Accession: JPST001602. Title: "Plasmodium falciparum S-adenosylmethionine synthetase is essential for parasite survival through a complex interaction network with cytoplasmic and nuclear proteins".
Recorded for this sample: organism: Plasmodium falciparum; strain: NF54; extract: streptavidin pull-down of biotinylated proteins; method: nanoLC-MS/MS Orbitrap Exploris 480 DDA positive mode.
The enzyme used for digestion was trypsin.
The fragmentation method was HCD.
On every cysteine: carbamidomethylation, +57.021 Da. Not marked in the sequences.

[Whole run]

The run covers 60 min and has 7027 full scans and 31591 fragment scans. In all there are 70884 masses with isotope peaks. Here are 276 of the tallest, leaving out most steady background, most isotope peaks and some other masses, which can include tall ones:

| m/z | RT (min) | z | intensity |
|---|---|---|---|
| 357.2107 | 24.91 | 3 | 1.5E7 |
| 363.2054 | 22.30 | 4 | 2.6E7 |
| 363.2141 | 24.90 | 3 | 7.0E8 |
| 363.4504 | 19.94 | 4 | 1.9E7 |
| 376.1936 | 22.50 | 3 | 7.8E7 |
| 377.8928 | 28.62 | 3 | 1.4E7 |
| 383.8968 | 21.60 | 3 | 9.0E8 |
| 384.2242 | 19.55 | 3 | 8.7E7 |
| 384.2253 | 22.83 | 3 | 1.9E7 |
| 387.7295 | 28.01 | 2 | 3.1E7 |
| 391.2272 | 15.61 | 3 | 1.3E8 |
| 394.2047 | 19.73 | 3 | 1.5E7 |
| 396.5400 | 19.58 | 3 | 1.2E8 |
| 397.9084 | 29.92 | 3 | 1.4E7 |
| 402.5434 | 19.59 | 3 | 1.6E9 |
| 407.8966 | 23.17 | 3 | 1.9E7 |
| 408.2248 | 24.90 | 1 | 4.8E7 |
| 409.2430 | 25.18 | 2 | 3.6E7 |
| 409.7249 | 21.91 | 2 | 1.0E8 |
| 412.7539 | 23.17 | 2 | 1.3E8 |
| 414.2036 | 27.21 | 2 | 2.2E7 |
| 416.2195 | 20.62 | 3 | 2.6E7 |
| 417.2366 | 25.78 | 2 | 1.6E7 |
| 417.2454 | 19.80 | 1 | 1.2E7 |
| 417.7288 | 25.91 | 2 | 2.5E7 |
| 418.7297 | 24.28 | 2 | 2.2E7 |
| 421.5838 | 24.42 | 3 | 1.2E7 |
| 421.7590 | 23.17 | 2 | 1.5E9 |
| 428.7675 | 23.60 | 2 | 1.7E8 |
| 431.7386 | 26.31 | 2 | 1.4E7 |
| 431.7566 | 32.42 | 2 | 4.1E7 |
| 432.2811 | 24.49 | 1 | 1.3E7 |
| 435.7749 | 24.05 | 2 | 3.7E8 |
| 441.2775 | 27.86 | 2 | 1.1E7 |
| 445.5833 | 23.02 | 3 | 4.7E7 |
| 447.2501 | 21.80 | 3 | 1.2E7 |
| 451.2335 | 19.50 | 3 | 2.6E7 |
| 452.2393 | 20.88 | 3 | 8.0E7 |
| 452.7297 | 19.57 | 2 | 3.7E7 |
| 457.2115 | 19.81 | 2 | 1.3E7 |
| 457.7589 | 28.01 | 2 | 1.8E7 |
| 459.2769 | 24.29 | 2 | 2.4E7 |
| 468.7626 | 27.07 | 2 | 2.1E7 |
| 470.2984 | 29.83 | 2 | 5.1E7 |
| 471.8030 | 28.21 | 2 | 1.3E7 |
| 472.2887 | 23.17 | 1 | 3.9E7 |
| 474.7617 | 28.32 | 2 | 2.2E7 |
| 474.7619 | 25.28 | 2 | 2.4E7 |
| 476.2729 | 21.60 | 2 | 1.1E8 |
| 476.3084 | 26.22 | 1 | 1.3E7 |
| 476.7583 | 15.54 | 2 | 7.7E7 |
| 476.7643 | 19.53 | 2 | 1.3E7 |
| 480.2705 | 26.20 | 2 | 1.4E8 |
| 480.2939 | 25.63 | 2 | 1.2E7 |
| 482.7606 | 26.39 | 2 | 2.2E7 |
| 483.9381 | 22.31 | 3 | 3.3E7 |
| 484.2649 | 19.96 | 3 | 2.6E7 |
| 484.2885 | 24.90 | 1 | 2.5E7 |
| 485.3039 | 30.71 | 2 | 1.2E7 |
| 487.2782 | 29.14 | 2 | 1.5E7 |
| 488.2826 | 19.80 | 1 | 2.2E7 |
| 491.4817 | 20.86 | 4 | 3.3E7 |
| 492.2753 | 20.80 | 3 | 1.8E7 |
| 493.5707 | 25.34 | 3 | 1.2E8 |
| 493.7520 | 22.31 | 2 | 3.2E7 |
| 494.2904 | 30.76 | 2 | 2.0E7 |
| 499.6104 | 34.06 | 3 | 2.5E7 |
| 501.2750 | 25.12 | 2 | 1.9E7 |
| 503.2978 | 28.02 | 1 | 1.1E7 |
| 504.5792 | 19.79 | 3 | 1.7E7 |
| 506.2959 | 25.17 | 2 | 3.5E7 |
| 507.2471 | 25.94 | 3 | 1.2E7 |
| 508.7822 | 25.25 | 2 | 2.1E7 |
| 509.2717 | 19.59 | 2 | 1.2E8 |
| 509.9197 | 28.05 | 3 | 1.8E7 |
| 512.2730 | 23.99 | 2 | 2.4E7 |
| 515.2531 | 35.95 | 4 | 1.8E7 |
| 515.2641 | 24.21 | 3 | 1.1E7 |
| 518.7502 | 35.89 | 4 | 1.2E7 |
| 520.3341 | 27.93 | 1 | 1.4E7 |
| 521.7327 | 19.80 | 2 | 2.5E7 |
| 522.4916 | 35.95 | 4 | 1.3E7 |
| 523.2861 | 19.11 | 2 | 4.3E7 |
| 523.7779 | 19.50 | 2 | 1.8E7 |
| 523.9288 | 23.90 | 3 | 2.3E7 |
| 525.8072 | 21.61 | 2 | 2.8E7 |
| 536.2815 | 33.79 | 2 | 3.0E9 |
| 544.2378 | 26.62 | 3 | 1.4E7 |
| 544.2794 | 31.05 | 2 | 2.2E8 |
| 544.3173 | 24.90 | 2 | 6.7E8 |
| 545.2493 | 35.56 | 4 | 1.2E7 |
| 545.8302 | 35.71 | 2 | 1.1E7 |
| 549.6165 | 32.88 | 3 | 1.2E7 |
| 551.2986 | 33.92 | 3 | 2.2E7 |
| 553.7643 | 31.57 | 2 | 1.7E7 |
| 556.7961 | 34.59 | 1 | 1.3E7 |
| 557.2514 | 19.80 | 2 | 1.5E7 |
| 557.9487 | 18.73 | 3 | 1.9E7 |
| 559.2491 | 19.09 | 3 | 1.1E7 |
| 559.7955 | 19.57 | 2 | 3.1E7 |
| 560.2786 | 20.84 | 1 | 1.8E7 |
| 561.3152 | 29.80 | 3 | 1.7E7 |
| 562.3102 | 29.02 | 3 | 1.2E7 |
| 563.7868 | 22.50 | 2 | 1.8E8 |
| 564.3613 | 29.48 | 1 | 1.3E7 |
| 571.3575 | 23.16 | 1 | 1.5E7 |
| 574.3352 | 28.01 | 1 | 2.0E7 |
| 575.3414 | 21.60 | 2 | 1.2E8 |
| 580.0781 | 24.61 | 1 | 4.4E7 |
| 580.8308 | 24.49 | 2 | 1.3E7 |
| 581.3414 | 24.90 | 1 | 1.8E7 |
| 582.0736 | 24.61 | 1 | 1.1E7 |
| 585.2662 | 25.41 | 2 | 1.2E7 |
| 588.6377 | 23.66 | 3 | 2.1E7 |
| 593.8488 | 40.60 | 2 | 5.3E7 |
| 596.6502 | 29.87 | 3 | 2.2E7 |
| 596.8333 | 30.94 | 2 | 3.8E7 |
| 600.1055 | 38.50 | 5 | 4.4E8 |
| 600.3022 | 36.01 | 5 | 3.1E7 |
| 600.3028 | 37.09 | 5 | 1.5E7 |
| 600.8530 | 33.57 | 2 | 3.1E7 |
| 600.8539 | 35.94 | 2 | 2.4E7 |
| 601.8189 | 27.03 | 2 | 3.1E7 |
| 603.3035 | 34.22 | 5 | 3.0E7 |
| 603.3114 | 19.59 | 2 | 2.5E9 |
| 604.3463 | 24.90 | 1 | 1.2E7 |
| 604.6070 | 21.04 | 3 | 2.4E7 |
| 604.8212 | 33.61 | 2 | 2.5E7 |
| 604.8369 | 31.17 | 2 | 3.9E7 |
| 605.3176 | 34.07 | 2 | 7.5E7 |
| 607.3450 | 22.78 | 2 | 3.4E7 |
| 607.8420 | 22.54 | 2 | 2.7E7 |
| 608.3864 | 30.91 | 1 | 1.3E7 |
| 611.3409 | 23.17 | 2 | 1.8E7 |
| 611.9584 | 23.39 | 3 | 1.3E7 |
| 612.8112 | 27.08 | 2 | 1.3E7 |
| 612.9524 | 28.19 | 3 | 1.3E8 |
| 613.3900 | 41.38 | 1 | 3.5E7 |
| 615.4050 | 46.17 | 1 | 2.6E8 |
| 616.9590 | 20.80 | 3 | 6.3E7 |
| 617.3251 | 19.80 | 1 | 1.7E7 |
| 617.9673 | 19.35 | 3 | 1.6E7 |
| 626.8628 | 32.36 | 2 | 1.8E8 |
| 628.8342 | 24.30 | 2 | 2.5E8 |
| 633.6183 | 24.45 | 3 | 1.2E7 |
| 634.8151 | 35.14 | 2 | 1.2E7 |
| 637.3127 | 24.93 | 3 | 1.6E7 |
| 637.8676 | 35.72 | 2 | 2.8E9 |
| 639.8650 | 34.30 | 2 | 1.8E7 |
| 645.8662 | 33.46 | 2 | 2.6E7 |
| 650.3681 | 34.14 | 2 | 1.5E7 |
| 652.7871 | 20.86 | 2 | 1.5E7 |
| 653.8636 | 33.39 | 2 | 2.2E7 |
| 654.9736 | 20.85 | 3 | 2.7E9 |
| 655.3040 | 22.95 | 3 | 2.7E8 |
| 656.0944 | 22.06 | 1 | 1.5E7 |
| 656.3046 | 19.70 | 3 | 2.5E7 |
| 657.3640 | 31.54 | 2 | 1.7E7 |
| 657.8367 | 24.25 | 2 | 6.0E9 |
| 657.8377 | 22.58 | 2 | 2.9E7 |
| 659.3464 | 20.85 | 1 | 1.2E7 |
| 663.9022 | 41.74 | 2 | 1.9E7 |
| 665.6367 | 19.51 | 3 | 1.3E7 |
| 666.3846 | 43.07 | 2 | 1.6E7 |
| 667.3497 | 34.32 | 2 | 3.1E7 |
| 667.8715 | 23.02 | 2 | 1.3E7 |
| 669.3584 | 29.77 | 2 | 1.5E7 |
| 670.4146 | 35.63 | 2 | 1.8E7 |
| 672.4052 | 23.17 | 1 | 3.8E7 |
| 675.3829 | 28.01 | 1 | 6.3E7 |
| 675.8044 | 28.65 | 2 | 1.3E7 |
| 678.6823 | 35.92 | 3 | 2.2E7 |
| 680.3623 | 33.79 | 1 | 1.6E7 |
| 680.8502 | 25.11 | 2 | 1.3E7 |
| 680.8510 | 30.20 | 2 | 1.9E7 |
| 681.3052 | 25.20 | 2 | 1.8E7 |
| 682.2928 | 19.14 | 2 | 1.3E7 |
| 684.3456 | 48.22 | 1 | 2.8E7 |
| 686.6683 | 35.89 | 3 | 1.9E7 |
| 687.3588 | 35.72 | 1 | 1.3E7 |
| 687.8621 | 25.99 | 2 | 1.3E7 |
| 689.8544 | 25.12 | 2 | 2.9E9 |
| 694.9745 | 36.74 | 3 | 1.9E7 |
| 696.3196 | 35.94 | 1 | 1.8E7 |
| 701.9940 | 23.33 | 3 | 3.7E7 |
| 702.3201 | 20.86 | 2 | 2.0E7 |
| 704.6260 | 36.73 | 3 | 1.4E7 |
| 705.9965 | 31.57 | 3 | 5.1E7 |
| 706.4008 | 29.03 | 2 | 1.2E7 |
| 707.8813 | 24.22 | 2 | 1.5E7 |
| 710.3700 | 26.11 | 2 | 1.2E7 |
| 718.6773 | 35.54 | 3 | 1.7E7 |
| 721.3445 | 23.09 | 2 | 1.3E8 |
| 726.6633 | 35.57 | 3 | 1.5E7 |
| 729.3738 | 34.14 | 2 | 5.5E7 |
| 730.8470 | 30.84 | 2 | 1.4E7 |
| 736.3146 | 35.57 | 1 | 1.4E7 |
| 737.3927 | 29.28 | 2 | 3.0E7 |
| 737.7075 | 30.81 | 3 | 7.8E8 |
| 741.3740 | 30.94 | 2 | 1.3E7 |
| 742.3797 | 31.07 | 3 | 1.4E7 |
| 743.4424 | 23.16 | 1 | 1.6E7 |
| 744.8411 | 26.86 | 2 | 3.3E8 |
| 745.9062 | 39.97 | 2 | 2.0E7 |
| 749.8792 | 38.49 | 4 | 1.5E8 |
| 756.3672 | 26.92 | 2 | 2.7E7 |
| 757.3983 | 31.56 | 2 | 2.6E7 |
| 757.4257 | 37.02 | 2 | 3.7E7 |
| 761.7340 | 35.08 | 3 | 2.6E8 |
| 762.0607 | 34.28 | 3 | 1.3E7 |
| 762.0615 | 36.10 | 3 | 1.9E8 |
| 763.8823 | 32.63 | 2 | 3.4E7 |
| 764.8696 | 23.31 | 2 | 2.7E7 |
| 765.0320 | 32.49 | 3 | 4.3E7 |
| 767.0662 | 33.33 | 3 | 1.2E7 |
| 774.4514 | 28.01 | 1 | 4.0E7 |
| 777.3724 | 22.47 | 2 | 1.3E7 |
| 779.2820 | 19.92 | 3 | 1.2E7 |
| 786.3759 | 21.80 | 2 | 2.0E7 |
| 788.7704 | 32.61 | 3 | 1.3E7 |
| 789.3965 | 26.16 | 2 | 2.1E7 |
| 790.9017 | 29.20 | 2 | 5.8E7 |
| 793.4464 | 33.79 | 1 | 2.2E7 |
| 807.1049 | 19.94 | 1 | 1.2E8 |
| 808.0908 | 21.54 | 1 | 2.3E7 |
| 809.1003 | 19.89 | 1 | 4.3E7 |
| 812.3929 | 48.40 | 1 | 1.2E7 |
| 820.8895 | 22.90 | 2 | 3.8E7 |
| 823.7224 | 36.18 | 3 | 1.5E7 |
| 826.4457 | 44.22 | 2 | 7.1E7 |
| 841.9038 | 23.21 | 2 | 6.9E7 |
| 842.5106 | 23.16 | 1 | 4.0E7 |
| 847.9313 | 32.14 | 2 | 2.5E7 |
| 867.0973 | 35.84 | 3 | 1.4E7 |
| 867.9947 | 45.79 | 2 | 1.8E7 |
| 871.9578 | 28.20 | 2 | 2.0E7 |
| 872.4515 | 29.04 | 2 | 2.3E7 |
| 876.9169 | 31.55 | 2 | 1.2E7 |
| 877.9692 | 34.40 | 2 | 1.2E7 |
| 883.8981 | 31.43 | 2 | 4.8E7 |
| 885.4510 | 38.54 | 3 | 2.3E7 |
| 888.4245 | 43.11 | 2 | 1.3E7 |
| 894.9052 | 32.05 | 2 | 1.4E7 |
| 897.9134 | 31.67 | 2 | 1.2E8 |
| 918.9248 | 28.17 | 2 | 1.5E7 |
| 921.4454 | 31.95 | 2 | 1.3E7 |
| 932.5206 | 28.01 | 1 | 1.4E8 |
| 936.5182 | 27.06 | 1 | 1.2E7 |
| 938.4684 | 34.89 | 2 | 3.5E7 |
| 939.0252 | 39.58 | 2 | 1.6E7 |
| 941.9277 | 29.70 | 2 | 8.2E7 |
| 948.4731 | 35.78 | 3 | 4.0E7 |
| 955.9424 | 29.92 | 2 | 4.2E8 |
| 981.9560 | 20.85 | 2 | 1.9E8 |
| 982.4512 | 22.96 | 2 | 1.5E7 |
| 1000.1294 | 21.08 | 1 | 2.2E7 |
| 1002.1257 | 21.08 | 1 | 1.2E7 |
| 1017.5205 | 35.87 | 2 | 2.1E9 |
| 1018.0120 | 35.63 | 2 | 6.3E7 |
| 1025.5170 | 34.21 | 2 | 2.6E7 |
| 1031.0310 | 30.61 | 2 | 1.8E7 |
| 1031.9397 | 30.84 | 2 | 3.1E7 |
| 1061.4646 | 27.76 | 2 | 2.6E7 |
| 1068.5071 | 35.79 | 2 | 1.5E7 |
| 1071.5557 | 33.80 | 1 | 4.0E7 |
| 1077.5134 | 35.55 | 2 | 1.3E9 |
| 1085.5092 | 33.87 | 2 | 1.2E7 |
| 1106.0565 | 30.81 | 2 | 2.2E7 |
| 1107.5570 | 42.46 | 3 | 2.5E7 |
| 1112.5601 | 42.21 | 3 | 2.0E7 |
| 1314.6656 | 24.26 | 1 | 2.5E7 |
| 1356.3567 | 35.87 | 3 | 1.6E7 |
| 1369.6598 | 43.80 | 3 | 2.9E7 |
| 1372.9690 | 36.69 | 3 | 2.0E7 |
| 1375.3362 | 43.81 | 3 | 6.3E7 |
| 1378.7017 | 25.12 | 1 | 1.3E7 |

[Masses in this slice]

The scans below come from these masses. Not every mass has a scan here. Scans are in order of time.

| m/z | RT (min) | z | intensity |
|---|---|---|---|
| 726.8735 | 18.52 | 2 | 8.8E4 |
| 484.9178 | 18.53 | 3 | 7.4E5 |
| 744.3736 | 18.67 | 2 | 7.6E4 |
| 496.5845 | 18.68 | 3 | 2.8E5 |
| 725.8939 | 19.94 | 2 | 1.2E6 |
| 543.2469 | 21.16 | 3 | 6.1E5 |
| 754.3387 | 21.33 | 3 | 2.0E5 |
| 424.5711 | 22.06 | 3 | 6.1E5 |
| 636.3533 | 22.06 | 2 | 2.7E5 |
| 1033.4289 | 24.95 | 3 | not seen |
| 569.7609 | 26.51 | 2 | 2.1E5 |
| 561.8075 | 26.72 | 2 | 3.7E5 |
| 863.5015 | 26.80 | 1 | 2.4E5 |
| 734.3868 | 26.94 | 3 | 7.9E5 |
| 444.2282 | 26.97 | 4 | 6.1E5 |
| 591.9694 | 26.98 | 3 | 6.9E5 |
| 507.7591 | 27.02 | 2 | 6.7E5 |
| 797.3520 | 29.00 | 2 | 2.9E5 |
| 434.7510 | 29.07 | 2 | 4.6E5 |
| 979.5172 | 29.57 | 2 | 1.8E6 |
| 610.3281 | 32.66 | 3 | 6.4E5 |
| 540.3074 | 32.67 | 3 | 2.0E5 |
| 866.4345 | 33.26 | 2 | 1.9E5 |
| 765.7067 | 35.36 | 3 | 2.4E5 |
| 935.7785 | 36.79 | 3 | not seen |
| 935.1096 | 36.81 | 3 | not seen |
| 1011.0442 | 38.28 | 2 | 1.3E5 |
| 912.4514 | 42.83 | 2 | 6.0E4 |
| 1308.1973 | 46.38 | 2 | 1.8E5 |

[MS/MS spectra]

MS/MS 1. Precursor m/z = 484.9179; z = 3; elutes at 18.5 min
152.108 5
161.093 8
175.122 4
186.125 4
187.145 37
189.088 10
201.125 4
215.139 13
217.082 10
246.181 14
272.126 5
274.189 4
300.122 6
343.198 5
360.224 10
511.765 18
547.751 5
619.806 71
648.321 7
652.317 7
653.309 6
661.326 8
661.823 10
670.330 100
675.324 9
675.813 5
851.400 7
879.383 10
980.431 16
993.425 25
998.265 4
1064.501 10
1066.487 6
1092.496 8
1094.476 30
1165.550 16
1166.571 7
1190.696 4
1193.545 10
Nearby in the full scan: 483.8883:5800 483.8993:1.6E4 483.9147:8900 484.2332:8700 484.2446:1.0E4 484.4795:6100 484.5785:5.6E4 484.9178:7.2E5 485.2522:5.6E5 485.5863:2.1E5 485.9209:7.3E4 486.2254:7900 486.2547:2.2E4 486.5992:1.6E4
Explained peaks:
246.181	y2 +VK
360.224	y3 +N
511.765	y8^2
619.806	y10^2 +SE
670.330	y11^2 +T
215.139	b2 +IT
343.198	y3-NH3
661.326	y11-H2O^2
661.823	y11-NH3^2
187.145	a2
161.093	int TS-CO
189.088	int TS
217.082	int SE
Peptide: ITSEFRETENVK
Probability: 90%

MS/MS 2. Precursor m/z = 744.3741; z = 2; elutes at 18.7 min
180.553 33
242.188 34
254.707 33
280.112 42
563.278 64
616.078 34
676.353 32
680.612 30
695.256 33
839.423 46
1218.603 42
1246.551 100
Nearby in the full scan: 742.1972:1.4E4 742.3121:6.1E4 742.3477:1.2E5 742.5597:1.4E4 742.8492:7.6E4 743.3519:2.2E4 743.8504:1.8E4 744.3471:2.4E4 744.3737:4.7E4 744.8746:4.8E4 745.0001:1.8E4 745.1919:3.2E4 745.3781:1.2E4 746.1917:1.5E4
Explained peaks:
563.278	y5
676.353	y6 +I
839.423	y7 +Y
1246.551	y10 +DEY
242.188	b2 +IK
Peptide: IKDEYYINNTSK
Probability: 90%

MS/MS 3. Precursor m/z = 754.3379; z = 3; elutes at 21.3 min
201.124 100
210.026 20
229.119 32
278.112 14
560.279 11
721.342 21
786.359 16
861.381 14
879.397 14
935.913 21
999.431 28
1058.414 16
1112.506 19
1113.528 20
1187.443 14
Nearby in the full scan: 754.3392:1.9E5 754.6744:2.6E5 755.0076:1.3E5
Explained peaks:
999.431	y8
1112.506	y9 +I
721.342	y12^2 +NNT
229.119	b2 +DI
861.381	b15^2
201.124	a2
278.112	int YN
Peptide: DIYNNAENNTIDESKDYSR
Probability: 90%

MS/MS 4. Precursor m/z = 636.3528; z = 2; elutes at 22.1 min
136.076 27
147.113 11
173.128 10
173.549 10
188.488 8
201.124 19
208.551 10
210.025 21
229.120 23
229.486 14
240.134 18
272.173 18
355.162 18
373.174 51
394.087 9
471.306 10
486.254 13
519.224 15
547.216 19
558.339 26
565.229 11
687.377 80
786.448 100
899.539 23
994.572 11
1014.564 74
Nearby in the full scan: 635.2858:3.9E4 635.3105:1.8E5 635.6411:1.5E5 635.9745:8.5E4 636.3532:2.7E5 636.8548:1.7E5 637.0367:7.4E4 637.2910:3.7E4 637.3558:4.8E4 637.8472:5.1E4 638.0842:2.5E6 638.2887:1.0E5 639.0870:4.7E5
Explained peaks:
272.173	y2 +PR
471.306	y4 +AK
558.339	y5 +S
687.377	y6 +E
786.448	y7 +V
899.539	y8 +I
1014.564	y9 +D
373.174	b4
486.254	b5 +I
240.134	b3-H2O
355.162	b4-H2O
173.128	int SI-CO
201.124	int SI
229.120	int ID
Peptide: GSIDIVESAKPR
Probability: 99%

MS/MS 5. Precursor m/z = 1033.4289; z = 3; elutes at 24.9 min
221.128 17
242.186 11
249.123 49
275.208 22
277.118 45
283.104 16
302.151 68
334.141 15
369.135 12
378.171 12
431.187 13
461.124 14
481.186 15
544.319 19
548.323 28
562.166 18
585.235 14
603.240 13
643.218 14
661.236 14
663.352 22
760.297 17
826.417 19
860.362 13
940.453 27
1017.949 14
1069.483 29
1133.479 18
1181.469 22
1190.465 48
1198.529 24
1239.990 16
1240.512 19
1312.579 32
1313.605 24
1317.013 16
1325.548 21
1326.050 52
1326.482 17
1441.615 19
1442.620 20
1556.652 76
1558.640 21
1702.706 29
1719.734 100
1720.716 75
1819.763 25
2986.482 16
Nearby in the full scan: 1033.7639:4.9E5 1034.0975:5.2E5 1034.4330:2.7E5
Explained peaks:
275.208	y2 +KK
548.323	y4 +CL
663.352	y5 +D
826.417	y6 +Y
940.453	y7 +N
1069.483	y8 +E
1198.529	y9 +E
1312.579	y10 +N
1441.615	y11 +E
1556.652	y12 +D
1719.734	y13 +Y
860.362	y13^2
1017.949	y16^2 +DTV
1190.465	y19^2 +DDD
1239.990	y20^2 +V
1325.548	y22^2 +GN
1702.706	y13-NH3
1181.469	y19-H2O^2
1317.013	y22-NH3^2
302.151	b3-H2O
431.187	b4-H2O
603.240	b6-NH3
221.128	int TF-CO
242.186	int LK
249.123	int TF
277.118	int FE
334.141	int FEG
1326.050	y22^2 M+1
1442.620	y11 M+1
Peptide: ATFEGNVDDDDTVYDENEENYDCLKK
Probability: 99%

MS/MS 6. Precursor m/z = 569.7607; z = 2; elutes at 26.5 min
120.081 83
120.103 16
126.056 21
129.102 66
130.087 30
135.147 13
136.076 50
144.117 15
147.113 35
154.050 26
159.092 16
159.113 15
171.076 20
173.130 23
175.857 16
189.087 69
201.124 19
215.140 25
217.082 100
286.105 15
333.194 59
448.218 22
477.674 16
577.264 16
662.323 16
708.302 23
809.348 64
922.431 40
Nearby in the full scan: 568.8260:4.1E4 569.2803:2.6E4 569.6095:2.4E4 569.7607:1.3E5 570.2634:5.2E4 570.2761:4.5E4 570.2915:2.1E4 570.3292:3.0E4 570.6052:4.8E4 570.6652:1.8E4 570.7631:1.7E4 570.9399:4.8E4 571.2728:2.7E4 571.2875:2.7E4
Explained peaks:
147.113	y1 +K
333.194	y2 +W
448.218	y3 +D
577.264	y4 +E
708.302	y5 +M
809.348	y6 +T
922.431	y7 +L
217.082	b2 +SE
129.102	y1-H2O
130.087	y1-NH3
189.087	a2
215.140	int LT
159.092	Imm-W
Peptide: SELTMEDWK
Probability: 99%

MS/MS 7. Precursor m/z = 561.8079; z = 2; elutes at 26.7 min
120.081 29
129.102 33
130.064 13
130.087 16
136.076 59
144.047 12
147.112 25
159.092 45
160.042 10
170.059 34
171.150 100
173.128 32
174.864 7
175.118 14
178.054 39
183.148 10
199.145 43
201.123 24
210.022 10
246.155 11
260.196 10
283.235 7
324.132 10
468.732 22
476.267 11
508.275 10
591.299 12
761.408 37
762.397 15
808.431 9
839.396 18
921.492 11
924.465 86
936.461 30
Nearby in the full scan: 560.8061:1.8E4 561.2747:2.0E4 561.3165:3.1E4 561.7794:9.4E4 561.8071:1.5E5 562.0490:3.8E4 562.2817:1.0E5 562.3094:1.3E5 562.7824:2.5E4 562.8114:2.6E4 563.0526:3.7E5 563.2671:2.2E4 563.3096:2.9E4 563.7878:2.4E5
Explained peaks:
147.112	y1 +K
260.196	y2 +L
476.267	y4 +DT
591.299	y5 +D
761.408	y7 +GI
924.465	y8 +Y
199.145	b2 +VV
129.102	y1-H2O
130.087	y1-NH3
171.150	a2
136.076	Imm-Y
Peptide: VVYGIDDTLK
Probability: 99%

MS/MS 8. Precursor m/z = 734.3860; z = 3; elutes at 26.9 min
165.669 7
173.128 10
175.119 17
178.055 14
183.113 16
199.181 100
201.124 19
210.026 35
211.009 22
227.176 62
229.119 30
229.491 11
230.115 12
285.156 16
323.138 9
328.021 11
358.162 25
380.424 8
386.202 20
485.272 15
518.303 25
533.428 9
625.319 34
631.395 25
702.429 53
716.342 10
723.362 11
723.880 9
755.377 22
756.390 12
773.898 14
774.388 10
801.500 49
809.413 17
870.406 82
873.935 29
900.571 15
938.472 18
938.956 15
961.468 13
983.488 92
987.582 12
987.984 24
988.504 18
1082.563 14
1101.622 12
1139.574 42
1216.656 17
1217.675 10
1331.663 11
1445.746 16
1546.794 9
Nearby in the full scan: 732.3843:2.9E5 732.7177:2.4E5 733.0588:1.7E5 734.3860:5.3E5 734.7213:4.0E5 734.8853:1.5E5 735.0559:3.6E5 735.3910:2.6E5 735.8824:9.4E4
Explained peaks:
175.119	y1 +R
518.303	y4 +NTK
631.395	y5 +L
702.429	y6 +A
801.500	y7 +V
900.571	y8 +V
987.582	y9 +S
1101.622	y10 +N
1216.656	y11 +D
1445.746	y13 +ND
723.362	y13^2
1546.794	y14 +T
773.898	y14^2
809.413	y15^2 +A
873.935	y16^2 +E
938.472	y17^2 +E
987.984	y18^2 +V
227.176	b2 +LI
199.181	a2
201.124	int VE-CO
229.119	int VE
358.162	int VEE
Peptide: LIVEEATNDDNSVVALNTKR
Probability: 99%

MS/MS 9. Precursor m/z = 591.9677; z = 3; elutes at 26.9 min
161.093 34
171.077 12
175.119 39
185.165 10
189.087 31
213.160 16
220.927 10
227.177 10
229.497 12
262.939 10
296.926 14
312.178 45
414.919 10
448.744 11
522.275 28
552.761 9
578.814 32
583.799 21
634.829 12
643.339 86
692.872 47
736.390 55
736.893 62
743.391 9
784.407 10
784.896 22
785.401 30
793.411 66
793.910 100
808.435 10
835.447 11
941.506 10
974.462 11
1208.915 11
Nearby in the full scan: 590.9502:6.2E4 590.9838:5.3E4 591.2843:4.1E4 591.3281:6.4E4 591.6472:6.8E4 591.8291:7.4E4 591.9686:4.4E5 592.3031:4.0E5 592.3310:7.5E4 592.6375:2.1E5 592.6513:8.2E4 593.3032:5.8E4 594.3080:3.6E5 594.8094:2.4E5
Explained peaks:
175.119	y1 +R
312.178	y2 +H
448.744	y7^2
522.275	y8^2 +F
578.814	y9^2 +L
643.339	y10^2 +E
692.872	y11^2 +V
736.390	y12^2 +S
793.411	y13^2 +N
189.087	b2 +ST
634.829	y10-NH3^2
784.407	y13-H2O^2
784.896	y13-NH3^2
171.077	b2-H2O
161.093	a2
736.893	y12^2 M+1
785.401	y13-NH3^2 M+1
793.910	y13^2 M+1
Peptide: STNSVELFAERVEHR
Probability: 99%

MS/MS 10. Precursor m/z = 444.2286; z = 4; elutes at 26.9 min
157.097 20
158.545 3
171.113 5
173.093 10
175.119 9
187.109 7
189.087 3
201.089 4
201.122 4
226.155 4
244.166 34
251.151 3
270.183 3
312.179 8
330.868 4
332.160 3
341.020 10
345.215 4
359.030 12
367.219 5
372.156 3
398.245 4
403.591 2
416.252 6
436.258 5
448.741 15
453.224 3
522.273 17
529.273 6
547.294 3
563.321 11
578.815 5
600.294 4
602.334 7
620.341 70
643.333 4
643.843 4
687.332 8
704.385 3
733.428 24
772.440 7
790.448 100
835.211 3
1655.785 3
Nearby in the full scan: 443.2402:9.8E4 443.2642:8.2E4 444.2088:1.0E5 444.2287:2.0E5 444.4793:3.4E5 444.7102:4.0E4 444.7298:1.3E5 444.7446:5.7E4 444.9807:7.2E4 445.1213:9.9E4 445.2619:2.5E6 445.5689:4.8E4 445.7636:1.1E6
Same neutral mass as scan 9, at another charge and at about the same time. Shared peaks include that scan's b2, y1, y2, y7^2, y8^2, y9^2 and y10^2.
Explained peaks:
175.119	y1 +R
312.179	y2 +H
448.741	y7^2
522.273	y8^2 +F
578.815	y9^2 +L
643.333	y10^2 +E
529.273	y13^3 +NSV
189.087	b2 +ST
372.156	b4-H2O
Peptide: STNSVELFAERVEHR
Probability: 90%

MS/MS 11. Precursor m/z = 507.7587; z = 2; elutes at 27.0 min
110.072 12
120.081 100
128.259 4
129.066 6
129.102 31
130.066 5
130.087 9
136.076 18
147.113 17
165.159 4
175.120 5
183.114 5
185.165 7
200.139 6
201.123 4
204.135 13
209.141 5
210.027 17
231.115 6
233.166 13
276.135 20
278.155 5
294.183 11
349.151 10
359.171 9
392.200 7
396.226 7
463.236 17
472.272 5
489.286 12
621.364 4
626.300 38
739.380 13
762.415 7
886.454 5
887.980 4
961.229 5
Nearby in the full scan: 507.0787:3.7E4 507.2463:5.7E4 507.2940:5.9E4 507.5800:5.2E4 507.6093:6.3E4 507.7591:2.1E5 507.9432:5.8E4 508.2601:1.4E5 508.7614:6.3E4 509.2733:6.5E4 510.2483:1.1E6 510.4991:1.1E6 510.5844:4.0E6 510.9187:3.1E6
Explained peaks:
147.113	y1 +K
278.155	y2 +M
392.200	y3 +N
463.236	y4 +A
626.300	y5 +Y
739.380	y6 +L
886.454	y7 +F
129.066	b2 +GA
276.135	b3 +F
129.102	y1-H2O
130.087	y1-NH3
349.151	int YAN
120.081	Imm-F
136.076	Imm-Y
Peptide: GAFLYANMK
Probability: 99%

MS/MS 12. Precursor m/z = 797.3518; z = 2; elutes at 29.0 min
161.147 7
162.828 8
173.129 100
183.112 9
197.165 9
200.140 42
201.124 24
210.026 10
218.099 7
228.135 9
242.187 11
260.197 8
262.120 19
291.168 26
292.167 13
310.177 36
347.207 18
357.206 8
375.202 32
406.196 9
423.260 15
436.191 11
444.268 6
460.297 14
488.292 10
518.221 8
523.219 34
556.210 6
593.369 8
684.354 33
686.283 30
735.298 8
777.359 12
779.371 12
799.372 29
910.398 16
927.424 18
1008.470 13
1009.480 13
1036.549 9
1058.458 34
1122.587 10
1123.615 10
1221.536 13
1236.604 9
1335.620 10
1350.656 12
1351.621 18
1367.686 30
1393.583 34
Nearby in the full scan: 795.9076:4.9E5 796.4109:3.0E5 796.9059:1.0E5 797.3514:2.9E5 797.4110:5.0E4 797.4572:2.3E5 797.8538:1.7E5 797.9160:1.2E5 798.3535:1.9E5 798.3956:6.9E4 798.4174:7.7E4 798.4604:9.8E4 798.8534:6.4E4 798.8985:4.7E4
Explained peaks:
436.191	y3 +CEK
523.219	y4 +S
686.283	y5 +Y
799.372	y6 +L
927.424	y7 +Q
1058.458	y8 +M
1221.536	y9 +Y
1393.583	y11 +DG
201.124	b2 +SI
910.398	y7-NH3
183.112	b2-H2O
518.221	b5-H2O
173.129	a2
Peptide: SIDGYMQLYSCEK
Probability: 99%

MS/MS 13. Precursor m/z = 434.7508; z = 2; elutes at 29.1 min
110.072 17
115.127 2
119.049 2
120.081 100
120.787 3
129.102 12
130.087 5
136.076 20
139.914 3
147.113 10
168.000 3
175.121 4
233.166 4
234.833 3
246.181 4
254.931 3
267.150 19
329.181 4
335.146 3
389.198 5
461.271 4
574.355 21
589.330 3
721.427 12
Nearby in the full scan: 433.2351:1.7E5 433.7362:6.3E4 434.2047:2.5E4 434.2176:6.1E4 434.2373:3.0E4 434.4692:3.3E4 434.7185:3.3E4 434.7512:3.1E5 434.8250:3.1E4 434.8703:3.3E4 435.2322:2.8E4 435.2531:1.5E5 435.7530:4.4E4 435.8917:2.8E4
Explained peaks:
147.113	y1 +K
246.181	y2 +V
461.271	y4 +NT
574.355	y5 +L
721.427	y6 +F
129.102	y1-H2O
130.087	y1-NH3
267.150	a2
329.181	int LNT
120.081	Imm-F
Peptide: FFLNTVK
Probability: 98%

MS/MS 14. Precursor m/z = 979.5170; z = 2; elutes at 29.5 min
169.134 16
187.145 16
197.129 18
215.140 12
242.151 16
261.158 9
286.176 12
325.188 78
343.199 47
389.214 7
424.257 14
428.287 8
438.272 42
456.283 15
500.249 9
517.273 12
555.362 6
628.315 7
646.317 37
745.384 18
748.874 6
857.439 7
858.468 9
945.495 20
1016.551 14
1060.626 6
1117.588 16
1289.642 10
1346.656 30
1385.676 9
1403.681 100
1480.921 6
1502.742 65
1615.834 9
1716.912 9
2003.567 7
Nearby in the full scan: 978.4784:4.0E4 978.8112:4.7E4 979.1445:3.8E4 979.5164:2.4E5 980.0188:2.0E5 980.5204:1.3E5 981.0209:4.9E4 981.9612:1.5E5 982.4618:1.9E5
Explained peaks:
261.158	y2 +NK
389.214	y3 +Q
517.273	y4 +Q
646.317	y5 +E
745.384	y6 +V
858.468	y7 +L
945.495	y8 +S
1016.551	y9 +A
1117.588	y10 +T
1289.642	y12 +GD
1346.656	y13 +G
1403.681	y14 +G
1502.742	y15 +V
1615.834	y16 +I
242.151	b3 +GAI
343.199	b4 +T
456.283	b5 +I
500.249	y4-NH3
628.315	y5-H2O
1385.676	y14-H2O
325.188	b4-H2O
438.272	b5-H2O
428.287	a5
187.145	int IT-CO
197.129	int IT-H2O
215.140	int IT
286.176	int AIT
Peptide: GAITIVGGGDTASLVEQQNK
Probability: 99%

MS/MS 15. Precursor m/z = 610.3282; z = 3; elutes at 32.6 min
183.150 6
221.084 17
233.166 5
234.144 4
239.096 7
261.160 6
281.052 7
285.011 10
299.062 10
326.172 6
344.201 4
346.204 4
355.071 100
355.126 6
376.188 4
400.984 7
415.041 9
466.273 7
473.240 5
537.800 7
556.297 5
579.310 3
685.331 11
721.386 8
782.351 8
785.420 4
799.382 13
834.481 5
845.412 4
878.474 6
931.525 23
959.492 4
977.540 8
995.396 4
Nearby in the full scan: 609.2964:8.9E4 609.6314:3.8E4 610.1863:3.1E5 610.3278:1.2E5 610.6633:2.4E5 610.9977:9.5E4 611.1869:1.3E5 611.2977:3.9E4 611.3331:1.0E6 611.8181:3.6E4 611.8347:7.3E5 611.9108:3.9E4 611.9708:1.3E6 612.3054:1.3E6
Explained peaks:
346.204	y3 +AQK
721.386	y6 +DFL
834.481	y7 +I
931.525	y8 +P
466.273	y8^2
556.297	b5
685.331	b6 +E
799.382	b7 +N
782.351	b7-NH3
326.172	int PID
376.188	int IDF
473.240	int PIDF
Peptide: KCPVAENVPIDFLAQK
Probability: 90%

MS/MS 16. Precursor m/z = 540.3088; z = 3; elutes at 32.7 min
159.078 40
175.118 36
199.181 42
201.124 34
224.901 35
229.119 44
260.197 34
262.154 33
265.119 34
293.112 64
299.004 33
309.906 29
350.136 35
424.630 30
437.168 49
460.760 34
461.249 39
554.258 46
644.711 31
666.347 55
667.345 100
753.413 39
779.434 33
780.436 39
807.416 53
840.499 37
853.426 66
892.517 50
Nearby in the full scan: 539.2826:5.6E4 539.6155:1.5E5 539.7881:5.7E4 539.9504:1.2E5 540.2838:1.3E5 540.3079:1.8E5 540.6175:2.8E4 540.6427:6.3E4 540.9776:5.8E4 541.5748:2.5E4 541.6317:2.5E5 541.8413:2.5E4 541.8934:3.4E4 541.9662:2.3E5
Explained peaks:
260.197	y2 +LK
666.347	y6
779.434	y7 +I
892.517	y8 +L
753.413	y13^2
229.119	b2 +LD
201.124	a2
350.136	int GEY
Peptide: LDQELKLIGEYGLK
Probability: 90%

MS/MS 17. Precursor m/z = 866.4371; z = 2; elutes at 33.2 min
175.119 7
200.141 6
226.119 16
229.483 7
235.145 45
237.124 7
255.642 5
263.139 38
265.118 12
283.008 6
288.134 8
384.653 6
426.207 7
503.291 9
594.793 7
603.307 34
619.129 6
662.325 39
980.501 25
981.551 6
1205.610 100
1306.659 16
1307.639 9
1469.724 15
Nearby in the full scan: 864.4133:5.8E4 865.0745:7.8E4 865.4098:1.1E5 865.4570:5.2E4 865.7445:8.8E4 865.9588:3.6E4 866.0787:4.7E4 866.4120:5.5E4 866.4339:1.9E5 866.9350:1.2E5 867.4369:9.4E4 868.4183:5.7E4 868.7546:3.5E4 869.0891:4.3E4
Explained peaks:
175.119	y1 +R
503.291	y4 +TIN
980.501	y8
1205.610	y10 +PQ
603.307	y10^2
1306.659	y11 +T
1469.724	y12 +Y
263.139	b2 +VY
426.207	b3 +Y
594.793	y10-NH3^2
235.145	a2
226.119	int PQ
237.124	int YT-CO
265.118	int YT
Peptide: VYYTPQICGFTINR
Probability: 90%

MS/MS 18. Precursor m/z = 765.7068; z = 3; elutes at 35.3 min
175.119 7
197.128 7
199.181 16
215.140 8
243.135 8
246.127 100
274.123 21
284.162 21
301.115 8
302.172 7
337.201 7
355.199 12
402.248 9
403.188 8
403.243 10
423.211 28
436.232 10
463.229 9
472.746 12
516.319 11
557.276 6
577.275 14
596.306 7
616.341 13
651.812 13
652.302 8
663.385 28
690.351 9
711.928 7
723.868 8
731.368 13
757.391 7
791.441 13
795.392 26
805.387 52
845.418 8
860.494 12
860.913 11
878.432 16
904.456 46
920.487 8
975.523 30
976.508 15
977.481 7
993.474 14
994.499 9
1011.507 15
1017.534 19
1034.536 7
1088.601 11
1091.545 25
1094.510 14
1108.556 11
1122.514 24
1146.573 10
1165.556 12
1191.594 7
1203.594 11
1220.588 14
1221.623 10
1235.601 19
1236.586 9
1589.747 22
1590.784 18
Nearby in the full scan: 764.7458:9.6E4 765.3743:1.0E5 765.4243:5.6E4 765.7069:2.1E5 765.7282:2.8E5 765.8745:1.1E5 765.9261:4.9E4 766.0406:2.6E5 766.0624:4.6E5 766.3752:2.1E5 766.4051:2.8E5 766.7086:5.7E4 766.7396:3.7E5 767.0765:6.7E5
Explained peaks:
175.119	y1 +R
402.248	y3 +NI
616.341	y5 +VD
731.368	y6 +D
878.432	y7 +F
993.474	y8 +D
1122.514	y9 +E
1235.601	y10 +I
795.392	y13^2 +PEK
860.913	y14^2 +M
1011.507	y17^2 +STL
274.123	b2 +CI
557.276	b5-H2O
246.127	a2
284.162	int IST-H2O
302.172	int IST
355.199	int PEK
Peptide: CISTLMPEKIEDFDVDNIR
Probability: 99%

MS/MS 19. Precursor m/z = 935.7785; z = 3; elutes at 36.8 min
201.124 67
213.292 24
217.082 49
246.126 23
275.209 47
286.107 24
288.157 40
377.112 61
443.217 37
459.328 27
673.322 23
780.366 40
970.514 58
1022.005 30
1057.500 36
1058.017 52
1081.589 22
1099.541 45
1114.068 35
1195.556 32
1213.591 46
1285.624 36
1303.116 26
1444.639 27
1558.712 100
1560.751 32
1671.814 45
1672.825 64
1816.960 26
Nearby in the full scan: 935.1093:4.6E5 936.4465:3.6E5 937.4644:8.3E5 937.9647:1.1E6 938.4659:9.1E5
Explained peaks:
275.209	y2 +KK
459.328	y4 +AI
970.514	y9
1213.591	y11 +NE
1558.712	y14 +NCA
1671.814	y15 +I
1022.005	y18^2 +EEI
1057.500	y19^2 +A
1114.068	y20^2 +L
201.124	b2 +SI
288.157	b3 +S
217.082	int SE
377.112	int SEC
443.217	int LAEE
1672.825	y15 M+1
Peptide: SISECLAEEIINCANESSSSYAIKK picked at isotope +2
Probability: 90%

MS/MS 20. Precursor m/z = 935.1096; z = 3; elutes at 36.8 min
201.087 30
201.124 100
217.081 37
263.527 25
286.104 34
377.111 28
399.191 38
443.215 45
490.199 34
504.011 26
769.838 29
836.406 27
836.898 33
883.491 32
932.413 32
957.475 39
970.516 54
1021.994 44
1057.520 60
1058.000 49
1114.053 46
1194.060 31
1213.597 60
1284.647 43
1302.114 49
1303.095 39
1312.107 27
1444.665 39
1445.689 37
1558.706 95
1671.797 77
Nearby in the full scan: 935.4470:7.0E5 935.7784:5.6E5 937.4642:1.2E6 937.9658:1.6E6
Explained peaks:
883.491	y8
970.516	y9 +S
1213.597	y11 +NE
1284.647	y12 +A
1444.665	y13 +C
1558.706	y14 +N
1671.797	y15 +I
836.406	y15^2
957.475	y17^2 +EI
1021.994	y18^2 +E
1057.520	y19^2 +A
1114.053	y20^2 +L
1194.060	y21^2 +C
1302.114	y23^2 +SE
201.124	b2 +SI
399.191	b4-H2O
201.087	int AE
217.081	int SE
377.111	int SEC
443.215	int LAEE
490.199	int ISEC
Peptide: SISECLAEEIINCANESSSSYAIKK
Probability: 99%

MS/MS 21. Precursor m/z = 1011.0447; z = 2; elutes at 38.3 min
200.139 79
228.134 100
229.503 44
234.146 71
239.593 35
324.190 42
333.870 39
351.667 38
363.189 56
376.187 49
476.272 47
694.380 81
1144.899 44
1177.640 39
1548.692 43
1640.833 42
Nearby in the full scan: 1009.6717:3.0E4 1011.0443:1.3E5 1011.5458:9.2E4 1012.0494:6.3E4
Explained peaks:
234.146	y2 +SK
363.189	y3 +E
476.272	y4 +I
694.380	y6 +AF
1177.640	y10
228.134	b2 +QV
324.190	b3-NH3
200.139	a2
376.187	int IFD
Peptide: QVIFDLQQNQIAFIESK
Probability: 90%

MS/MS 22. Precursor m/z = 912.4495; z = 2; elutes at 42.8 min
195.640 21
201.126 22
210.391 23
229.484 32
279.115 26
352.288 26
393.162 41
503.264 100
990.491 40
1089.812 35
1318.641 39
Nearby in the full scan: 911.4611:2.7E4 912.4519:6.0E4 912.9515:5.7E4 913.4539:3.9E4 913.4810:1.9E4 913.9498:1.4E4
Explained peaks:
503.264	y4
990.491	y8
1318.641	y11 +TNI
279.115	b2 +FM
393.162	b3 +N
Peptide: FMNITNILDCVPCVK
Probability: 90%

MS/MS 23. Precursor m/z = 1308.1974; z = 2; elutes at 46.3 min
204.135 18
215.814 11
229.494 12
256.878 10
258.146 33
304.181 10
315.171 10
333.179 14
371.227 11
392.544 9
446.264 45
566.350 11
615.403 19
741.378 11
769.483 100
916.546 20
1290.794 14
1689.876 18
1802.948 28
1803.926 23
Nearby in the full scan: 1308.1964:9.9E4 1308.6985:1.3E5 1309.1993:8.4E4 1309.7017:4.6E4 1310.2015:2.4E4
Explained peaks:
204.135	y2 +GK
333.179	y3 +E
446.264	y4 +L
769.483	y7 +PLI
916.546	y8 +F
1689.876	y14
1802.948	y15 +L
258.146	b3 +SVA
371.227	b4 +I
315.171	y3-H2O
Peptide: SVAIAANSVLNECLEQFPLILEGK
Probability: 90%

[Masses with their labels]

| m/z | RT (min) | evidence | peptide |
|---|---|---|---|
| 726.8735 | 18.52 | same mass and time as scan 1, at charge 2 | ITSEFRETENVK |
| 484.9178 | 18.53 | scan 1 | ITSEFRETENVK |
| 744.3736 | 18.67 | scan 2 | IKDEYYINNTSK |
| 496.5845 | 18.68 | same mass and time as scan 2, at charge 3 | IKDEYYINNTSK |
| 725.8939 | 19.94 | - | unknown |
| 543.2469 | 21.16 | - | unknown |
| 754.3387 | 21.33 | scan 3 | DIYNNAENNTIDESKDYSR |
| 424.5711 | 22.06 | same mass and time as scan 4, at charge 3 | GSIDIVESAKPR |
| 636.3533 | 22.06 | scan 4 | GSIDIVESAKPR |
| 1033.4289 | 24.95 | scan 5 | ATFEGNVDDDDTVYDENEENYDCLKK |
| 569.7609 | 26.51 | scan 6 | SELTMEDWK |
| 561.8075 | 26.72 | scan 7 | VVYGIDDTLK |
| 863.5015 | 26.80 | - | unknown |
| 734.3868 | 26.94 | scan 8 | LIVEEATNDDNSVVALNTKR |
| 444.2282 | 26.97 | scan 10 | STNSVELFAERVEHR |
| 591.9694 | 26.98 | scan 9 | STNSVELFAERVEHR |
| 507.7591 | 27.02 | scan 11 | GAFLYANMK |
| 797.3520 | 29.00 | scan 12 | SIDGYMQLYSCEK |
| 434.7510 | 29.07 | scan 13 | FFLNTVK |
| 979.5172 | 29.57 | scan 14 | GAITIVGGGDTASLVEQQNK |
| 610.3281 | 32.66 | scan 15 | KCPVAENVPIDFLAQK |
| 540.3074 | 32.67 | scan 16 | LDQELKLIGEYGLK |
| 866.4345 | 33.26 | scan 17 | VYYTPQICGFTINR |
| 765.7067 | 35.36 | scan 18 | CISTLMPEKIEDFDVDNIR |
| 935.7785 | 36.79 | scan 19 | SISECLAEEIINCANESSSSYAIKK picked at isotope +2 |
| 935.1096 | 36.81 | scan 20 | SISECLAEEIINCANESSSSYAIKK |
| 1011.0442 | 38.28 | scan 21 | QVIFDLQQNQIAFIESK |
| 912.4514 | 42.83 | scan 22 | FMNITNILDCVPCVK |
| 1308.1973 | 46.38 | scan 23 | SVAIAANSVLNECLEQFPLILEGK |